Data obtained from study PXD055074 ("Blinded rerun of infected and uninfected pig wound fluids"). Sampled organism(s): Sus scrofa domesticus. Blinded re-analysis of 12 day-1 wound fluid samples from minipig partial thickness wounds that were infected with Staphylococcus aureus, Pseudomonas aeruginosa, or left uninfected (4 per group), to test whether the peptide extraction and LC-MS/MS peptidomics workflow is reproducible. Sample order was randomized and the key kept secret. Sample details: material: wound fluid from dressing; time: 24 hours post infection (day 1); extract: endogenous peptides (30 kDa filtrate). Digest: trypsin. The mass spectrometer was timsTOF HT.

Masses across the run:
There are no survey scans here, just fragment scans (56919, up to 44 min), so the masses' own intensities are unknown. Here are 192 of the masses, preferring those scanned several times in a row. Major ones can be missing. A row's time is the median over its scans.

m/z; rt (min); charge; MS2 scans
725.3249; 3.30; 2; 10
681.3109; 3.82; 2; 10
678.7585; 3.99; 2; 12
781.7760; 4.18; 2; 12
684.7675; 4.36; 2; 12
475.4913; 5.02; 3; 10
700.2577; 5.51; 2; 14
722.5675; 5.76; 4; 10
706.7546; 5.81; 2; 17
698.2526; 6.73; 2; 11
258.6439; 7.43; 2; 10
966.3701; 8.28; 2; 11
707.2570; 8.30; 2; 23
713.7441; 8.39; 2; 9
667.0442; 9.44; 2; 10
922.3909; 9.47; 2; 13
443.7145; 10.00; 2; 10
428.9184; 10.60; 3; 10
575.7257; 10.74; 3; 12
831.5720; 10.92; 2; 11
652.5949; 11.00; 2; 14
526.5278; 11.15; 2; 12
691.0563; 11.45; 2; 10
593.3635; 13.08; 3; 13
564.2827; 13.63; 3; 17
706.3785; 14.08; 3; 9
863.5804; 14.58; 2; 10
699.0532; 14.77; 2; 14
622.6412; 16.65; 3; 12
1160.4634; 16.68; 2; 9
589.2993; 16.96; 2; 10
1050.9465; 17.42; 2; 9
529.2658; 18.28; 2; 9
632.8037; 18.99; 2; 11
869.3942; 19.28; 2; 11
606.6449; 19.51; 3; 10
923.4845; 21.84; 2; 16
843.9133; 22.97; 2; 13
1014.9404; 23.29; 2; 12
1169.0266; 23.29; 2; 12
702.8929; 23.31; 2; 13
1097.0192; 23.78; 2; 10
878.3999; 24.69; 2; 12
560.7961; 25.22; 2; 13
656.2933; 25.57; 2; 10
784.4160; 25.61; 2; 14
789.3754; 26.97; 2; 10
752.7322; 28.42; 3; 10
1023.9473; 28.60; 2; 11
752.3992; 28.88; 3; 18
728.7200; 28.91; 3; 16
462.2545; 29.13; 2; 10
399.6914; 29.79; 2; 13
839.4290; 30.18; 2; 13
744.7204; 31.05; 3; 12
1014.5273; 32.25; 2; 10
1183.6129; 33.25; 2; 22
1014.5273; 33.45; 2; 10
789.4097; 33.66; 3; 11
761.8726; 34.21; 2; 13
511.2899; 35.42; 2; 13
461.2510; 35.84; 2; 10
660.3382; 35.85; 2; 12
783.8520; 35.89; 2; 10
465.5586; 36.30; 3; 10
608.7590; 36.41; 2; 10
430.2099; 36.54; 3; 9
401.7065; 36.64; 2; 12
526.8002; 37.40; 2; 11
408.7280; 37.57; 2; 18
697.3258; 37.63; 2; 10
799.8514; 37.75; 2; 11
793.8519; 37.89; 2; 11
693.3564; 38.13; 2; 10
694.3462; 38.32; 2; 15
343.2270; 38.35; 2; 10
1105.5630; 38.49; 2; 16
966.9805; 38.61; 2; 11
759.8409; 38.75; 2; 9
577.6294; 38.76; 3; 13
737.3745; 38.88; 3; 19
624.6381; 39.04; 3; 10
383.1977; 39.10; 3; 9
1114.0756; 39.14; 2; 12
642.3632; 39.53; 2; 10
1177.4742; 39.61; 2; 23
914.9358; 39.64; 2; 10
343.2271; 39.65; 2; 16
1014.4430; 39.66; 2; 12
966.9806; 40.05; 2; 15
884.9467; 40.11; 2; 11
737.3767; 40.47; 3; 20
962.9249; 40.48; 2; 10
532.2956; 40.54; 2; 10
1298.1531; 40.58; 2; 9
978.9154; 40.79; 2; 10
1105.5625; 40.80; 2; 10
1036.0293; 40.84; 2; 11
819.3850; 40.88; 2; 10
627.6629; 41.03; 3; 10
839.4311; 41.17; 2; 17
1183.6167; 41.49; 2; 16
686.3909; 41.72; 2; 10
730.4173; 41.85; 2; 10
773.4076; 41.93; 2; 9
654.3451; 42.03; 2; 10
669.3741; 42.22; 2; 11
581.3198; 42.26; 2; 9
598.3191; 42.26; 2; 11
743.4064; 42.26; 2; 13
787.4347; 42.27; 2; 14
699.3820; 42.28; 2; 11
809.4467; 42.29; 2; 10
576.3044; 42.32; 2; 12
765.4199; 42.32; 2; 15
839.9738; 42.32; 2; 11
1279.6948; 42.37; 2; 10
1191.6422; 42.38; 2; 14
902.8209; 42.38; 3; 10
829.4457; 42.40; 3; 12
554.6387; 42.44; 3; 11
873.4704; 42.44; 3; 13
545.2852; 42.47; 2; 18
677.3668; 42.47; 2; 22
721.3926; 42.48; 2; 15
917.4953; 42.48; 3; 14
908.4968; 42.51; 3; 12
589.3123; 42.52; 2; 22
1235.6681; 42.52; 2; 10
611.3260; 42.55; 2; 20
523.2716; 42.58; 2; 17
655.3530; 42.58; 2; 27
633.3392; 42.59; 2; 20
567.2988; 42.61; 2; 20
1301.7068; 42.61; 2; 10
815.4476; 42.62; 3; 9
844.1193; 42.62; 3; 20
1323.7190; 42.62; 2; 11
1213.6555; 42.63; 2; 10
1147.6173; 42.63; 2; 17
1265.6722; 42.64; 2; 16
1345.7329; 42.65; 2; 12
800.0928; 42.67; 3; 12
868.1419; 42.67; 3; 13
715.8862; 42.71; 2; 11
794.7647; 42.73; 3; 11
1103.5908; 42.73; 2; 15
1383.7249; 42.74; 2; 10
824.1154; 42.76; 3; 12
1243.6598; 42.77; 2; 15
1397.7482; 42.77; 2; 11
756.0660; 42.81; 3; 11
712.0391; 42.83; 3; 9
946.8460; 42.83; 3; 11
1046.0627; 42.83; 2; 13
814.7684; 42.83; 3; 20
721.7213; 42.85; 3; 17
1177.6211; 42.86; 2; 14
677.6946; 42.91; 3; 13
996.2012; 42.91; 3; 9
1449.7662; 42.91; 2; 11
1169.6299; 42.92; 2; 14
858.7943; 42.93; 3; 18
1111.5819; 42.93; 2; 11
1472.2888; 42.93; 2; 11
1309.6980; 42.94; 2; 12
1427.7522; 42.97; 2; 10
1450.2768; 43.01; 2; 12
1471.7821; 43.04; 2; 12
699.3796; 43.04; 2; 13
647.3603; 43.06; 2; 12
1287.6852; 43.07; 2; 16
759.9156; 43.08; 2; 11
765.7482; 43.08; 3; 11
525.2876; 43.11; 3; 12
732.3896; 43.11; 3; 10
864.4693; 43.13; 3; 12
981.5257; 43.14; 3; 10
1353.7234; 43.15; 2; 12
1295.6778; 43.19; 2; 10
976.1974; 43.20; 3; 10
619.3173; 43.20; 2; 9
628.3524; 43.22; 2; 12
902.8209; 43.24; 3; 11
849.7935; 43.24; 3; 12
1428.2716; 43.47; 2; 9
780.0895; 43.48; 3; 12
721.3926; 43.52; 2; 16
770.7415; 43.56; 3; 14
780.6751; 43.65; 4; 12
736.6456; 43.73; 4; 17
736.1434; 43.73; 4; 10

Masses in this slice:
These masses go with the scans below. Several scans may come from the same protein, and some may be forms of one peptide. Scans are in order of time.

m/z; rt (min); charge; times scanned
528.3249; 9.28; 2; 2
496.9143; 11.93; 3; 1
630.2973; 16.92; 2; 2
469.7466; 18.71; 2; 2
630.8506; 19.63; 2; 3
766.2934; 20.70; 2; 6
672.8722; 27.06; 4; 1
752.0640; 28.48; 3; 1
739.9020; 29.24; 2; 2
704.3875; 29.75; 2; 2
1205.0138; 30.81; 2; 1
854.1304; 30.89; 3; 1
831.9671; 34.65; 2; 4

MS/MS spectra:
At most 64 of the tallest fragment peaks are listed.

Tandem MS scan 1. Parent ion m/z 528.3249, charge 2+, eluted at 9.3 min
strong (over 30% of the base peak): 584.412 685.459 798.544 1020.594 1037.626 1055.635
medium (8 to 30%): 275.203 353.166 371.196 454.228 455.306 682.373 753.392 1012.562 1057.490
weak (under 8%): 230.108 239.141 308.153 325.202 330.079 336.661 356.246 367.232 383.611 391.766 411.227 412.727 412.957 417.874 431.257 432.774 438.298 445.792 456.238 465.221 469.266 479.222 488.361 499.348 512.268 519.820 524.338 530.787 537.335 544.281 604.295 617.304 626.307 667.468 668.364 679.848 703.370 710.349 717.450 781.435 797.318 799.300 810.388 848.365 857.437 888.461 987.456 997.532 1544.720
Top candidate: none found

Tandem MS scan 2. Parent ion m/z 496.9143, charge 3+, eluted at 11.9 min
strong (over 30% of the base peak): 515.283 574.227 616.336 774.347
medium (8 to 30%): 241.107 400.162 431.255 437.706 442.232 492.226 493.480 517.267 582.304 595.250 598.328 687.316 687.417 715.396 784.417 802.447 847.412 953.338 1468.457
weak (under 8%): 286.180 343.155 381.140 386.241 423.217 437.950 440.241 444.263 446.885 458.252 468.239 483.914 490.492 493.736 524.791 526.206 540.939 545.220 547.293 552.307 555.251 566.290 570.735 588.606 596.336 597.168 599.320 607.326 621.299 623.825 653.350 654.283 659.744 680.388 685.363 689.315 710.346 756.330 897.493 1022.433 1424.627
Top candidate: TKEGVTVSLPHSSM(+15.99)
Assignment confidence: weak
Other contenders: TKEGVTVSLP(+15.99)HSSM, very weak; TKEGVTVSLPH(+15.99)SSM, very weak
The doubt is over which residue is modified.
Fragment annotation, taking the likeliest candidate: 574.227 = y(5); 774.347 = y(7); 616.336 = b(6); 515.283 = b(5); 784.417 = b(8)-18; 598.328 = b(6)-18; 687.316 = y(6); 715.396 = b(7); 756.330 = y(7)-18; 653.350 = b(13)-18^2; 897.493 = b(9)-18; 621.299 = y(12)-18^2; 458.252 = b(9)^2; 710.346 = y(7)-64

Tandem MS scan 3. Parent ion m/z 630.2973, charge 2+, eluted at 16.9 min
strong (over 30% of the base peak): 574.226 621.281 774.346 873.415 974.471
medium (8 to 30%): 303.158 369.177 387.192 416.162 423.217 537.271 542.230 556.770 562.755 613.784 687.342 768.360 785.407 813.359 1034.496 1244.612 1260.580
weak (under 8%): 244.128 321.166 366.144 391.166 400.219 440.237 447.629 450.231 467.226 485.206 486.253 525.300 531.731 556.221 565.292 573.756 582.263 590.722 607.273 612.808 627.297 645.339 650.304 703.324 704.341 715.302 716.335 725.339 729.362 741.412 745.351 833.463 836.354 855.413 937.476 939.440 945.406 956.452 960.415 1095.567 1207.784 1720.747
Top candidate: EGVTVSLPHSSM(+15.99)
Assignment confidence: weak
Other contenders: EGVTVSLP(+15.99)HSSM, very weak; EGVTVSLPH(+15.99)SSM, very weak
The doubt is over which residue is modified.
Fragment annotation, taking the likeliest candidate: 774.346 = y(7); 574.226 = y(5); 974.471 = y(9); 873.415 = y(8); 369.177 = b(4)-18; 387.192 = b(4); 556.770 = y(11)-18^2; 537.271 = y(10)^2; 855.413 = y(8)-18; 556.221 = y(5)-18; 956.452 = y(9)-18; 486.253 = b(5)

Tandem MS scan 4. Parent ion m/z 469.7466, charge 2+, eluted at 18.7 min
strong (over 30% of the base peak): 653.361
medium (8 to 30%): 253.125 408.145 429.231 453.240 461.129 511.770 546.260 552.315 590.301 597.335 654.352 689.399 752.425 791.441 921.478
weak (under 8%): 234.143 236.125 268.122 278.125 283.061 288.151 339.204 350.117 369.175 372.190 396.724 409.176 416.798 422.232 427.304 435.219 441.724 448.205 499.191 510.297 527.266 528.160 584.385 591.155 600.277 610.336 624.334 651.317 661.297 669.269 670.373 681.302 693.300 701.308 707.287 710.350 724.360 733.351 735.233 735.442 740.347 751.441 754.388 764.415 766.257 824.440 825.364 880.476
Top candidate: EGVTVSLPH
Assignment confidence: very strong
Fragment annotation: 653.361 = y(6); 253.125 = y(2); 552.315 = y(5); 453.240 = y(4); 791.441 = y(8)-18; 752.425 = y(7); 369.175 = b(4)-18; 288.151 = internal-TVS; 268.122 = b(3)-18

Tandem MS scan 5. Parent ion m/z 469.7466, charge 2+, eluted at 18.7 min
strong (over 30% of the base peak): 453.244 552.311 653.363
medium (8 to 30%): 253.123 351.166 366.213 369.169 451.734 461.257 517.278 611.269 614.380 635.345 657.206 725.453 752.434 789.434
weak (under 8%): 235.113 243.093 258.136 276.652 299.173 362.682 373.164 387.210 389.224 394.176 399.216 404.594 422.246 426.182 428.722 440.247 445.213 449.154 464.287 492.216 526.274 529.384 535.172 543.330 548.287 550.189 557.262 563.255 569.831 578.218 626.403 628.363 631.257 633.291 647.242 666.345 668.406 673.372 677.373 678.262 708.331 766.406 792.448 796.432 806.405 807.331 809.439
The same precursor as scan 4 and at about the same time. The peaks in common include that scan's y(4), y(5), y(6) and y(7).
Top candidate: EGVTVSLPH
Assignment confidence: very strong
Fragment annotation: 653.363 = y(6); 453.244 = y(4); 552.311 = y(5); 635.345 = y(6)-18; 366.213 = y(3); 752.434 = y(7); 809.439 = y(8)

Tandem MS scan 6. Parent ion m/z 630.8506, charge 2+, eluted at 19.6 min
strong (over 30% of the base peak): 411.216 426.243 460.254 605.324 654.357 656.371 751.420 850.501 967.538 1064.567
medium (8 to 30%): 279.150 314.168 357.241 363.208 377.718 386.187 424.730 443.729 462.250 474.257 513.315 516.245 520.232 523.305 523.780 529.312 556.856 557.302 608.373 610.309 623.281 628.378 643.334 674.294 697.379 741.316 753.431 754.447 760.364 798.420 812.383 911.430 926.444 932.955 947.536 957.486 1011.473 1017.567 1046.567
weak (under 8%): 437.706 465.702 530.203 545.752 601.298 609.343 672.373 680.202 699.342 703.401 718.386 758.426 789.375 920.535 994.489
Top candidate: PVPPPPAPPPPPT
Assignment confidence: very strong
Fragment annotation: 460.254 = internal-PPPPA; 605.324 = y(6); 411.216 = y(4); 656.371 = b(7); 1064.567 = y(11); 967.538 = y(10); 753.431 = b(8); 947.536 = b(10); 628.378 = a(7); 314.168 = y(3); 1046.567 = y(11)-18; 557.302 = internal-PPPPAP

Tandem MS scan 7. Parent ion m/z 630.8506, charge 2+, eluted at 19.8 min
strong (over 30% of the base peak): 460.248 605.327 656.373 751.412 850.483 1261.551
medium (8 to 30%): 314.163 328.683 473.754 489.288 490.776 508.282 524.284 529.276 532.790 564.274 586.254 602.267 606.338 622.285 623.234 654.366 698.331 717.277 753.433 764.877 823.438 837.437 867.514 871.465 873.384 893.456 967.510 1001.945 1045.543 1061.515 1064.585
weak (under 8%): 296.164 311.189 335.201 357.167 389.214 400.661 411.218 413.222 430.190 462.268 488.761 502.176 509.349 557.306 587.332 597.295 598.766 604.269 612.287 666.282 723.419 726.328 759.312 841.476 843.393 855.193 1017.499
Same precursor as scan 6 and at about the same time. Shared peaks include that scan's b(7), b(8), y(4), y(6) and y(11).
Top candidate: PVPPPPAPPPPPT
Assignment confidence: moderate
Fragment annotation: 656.373 = b(7); 605.327 = y(6); 850.483 = b(9); 508.282 = y(5); 967.510 = y(10); 1064.585 = y(11); 753.433 = b(8); 411.218 = y(4); 557.306 = internal-PPPPAP; 296.164 = y(3)-18

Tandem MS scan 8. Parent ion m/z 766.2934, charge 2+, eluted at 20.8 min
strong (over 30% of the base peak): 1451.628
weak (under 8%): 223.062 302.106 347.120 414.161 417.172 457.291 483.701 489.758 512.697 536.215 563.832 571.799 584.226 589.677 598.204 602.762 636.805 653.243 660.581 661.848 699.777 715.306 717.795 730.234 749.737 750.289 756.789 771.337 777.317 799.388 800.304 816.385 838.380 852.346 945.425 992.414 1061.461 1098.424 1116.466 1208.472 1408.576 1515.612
Top candidate: unassigned

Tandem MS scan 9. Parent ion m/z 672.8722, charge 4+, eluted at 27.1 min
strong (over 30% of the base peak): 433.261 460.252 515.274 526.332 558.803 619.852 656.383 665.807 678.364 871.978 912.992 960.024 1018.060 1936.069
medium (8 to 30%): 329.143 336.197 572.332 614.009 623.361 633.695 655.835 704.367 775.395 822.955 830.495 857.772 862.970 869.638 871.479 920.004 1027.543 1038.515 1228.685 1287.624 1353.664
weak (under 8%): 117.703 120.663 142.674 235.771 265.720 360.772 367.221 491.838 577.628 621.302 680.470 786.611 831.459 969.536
Top candidate: PVPPPPAPPPPPTFALANTEKPTLNK
Assignment confidence: strong
Fragment annotation: 656.383 = b(7); 1936.069 = y(18); 960.024 = y(18)-17^2; 678.364 = y(19)^3; 1027.543 = y(9)-17; 871.479 = y(16)^2; 822.955 = y(15)^2; 1228.685 = y(11); 862.970 = y(16)-17^2; 920.004 = y(17)^2; 572.332 = y(5); 831.459 = y(24)^3

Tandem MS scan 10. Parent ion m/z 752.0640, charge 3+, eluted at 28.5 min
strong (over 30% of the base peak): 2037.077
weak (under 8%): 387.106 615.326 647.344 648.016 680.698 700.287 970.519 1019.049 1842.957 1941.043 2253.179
Top candidate: no peptide assigned

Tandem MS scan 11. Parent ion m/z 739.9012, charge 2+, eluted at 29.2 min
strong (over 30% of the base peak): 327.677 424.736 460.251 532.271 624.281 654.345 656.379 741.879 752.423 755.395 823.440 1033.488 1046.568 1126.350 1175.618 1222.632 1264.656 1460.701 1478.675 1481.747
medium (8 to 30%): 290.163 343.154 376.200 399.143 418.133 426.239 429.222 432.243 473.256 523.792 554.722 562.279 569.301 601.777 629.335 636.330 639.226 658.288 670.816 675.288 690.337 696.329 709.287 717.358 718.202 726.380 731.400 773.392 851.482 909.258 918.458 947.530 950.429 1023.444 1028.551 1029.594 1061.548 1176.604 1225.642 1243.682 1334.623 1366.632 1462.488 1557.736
Relative to scan 6, this peptide measures about 218.10 Da heavier. Shared peaks include that scan's b(7) and b(10). Shifted by that mass: that scan's y(3) to 532.271 (y(5) here), y(6) to 823.440 (y(8) here).
Top candidate: PVPPPPAPPPPPTFA
Assignment confidence: moderate
Fragment annotation: 823.440 = y(8); 1264.656 = y(13)-18; 656.379 = b(7); 532.271 = y(5); 947.530 = b(10); 629.335 = y(6); 726.380 = y(7); 731.400 = prec-17^2

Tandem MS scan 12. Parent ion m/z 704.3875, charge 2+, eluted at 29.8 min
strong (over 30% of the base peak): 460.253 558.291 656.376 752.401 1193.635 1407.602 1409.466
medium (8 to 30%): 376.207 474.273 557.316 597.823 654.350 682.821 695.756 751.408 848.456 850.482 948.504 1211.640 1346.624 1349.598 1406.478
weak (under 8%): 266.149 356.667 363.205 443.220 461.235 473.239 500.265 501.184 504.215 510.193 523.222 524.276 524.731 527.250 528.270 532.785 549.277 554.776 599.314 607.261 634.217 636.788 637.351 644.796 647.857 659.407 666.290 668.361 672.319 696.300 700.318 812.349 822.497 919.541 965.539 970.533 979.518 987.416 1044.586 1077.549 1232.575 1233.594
Compared with scan 6, the neutral mass is about 147.07 Da heavier. Recurring here: scan 6's b(7). Shifted by that mass: that scan's y(3) to 461.235 (y(4) here), y(4) to 558.291 (y(5) here), y(6) to 752.401 (y(7) here), y(11) to 1211.640 (y(12) here).
Top candidate: PVPPPPAPPPPPTF
Assignment confidence: moderate
Fragment annotation: 1193.635 = y(12)-18; 656.376 = b(7); 460.253 = internal-PPPPA; 752.401 = y(7); 558.291 = y(5); 850.482 = b(9); 1211.640 = y(12); 266.149 = internal-PPA; 461.235 = y(4); 363.205 = internal-PPPA; 1044.586 = b(11)

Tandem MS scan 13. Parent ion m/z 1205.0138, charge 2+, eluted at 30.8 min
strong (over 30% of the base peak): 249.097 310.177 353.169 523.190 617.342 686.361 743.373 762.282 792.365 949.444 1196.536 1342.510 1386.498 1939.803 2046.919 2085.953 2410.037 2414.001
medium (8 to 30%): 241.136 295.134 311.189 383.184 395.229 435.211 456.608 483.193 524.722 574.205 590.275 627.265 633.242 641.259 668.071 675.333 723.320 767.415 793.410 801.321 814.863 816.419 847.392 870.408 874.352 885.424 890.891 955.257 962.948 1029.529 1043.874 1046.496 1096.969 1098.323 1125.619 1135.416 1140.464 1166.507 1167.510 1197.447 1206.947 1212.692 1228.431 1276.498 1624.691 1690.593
Top candidate: DNLTLWTSDTQGDEAEAGEGGEN
Assignment confidence: weak
Fragment annotation: 762.282 = y(8); 743.373 = b(6); 633.242 = y(7); 1046.496 = b(9)

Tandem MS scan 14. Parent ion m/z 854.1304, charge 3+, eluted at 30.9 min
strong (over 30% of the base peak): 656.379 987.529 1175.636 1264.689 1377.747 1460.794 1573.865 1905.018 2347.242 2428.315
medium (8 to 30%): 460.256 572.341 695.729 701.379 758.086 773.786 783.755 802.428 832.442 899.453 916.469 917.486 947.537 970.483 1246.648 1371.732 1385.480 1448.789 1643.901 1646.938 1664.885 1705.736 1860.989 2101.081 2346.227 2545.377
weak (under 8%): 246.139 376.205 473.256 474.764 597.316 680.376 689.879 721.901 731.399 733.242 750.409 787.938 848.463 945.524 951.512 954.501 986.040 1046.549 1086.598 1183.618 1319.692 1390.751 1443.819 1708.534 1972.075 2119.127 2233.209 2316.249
Compared with scan 6, the neutral mass is about 1299.68 Da heavier. Recurring here: that scan's b(7) and b(10). Shifted by that mass: scan 6's y(6) to 1905.018 (y(18) here).
Top candidate: PVPPPPAPPPPPTFALANTEKPTLN
Assignment confidence: strong
Fragment annotation: 1460.794 = b(15); 2347.242 = y(23)-17; 987.529 = y(9); 2428.315 = b(24); 1905.018 = y(18); 656.379 = b(7); 1573.865 = b(16); 1371.732 = b(14)-18; 701.379 = y(6); 802.428 = y(7); 2346.227 = y(23)-18; 970.483 = y(9)-17; 916.469 = y(8); 572.341 = y(5); 899.453 = y(8)-17; 460.256 = internal-PPPPA; 947.537 = b(10); 848.463 = prec-17^3

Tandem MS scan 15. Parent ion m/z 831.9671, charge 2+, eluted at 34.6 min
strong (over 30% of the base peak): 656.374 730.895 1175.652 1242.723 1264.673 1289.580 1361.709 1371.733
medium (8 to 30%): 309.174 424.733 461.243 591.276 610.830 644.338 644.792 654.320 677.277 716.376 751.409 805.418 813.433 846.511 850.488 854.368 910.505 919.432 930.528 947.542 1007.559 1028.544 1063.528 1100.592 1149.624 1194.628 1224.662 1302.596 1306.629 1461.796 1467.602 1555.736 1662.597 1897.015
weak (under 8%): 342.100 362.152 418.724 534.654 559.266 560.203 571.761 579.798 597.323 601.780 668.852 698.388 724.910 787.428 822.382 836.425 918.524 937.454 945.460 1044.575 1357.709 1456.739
Compared with scan 6, this peptide measures about 402.23 Da heavier. The peaks in common include that scan's b(7) and b(10). Moved by the same mass: that scan's y(6) to 1007.559 (y(10) here).
Top candidate: PVPPPPAPPPPPTFALA
Assignment confidence: strong
Fragment annotation: 1175.652 = y(12); 1371.733 = b(14)-18; 656.374 = b(7); 1224.662 = b(13)-18; 1007.559 = y(10); 850.488 = b(9); 947.542 = b(10); 910.505 = y(9); 1044.575 = b(11); 698.388 = y(7)-18

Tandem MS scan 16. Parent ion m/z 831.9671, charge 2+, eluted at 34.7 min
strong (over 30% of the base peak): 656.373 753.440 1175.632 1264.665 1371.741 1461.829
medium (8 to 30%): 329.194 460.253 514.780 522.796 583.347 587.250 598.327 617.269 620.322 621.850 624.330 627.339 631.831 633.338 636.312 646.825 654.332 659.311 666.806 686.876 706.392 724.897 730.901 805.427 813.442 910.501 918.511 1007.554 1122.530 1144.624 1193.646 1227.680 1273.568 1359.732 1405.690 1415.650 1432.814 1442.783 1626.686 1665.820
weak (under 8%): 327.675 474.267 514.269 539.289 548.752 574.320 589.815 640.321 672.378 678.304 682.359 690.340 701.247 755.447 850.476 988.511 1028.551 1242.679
Same precursor as scan 15 and at about the same time. Recurring here: scan 15's b(7), b(9), y(9), y(10) and y(12).
Top candidate: PVPPPPAPPPPPTFALA
Assignment confidence: strong
Fragment annotation: 1371.741 = b(14)-18; 1175.632 = y(12); 656.373 = b(7); 753.440 = b(8); 1007.554 = y(10); 813.442 = y(8); 460.253 = internal-PPPPA; 910.501 = y(9); 1442.783 = b(15)-18; 1242.679 = b(13); 850.476 = b(9)

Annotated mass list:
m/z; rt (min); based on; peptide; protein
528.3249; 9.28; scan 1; unassigned; -
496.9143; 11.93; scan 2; TKEGVTVSLPHSSM(+15.99) (site uncertain); KNG1
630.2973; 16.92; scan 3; EGVTVSLPHSSM(+15.99) (site uncertain); KNG1
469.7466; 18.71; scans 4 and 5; EGVTVSLPH; KNG1
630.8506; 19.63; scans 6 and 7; PVPPPPAPPPPPT; WIPF1
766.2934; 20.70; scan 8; unassigned; -
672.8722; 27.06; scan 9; PVPPPPAPPPPPTFALANTEKPTLNK; WIPF1
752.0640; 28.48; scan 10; unassigned; -
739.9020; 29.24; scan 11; PVPPPPAPPPPPTFA (uncertain); WIPF1, if the peptide is right
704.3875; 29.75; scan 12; PVPPPPAPPPPPTF (uncertain); WIPF1, if the peptide is right
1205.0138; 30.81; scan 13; DNLTLWTSDTQGDEAEAGEGGEN (uncertain); YWHAZ, if the peptide is right
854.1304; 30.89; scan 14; PVPPPPAPPPPPTFALANTEKPTLN; WIPF1
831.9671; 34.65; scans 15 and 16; PVPPPPAPPPPPTFALA; WIPF1

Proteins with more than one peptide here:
- Scans 2, 3, 4 and 5: 3 peptides of Thiol proteinase inhibitor (KNG1, A0A8D1R1V5). These scans cover residues 396-409 of its 632 residues.
- Scans 6, 9, 14, 15 and 16: 4 peptides of WAS/WASL interacting protein family member 1 (WIPF1, A0A8D0MKJ5). These scans cover residues 2-27 of its 583 residues. Scans 7, 11 and 12 may belong here too.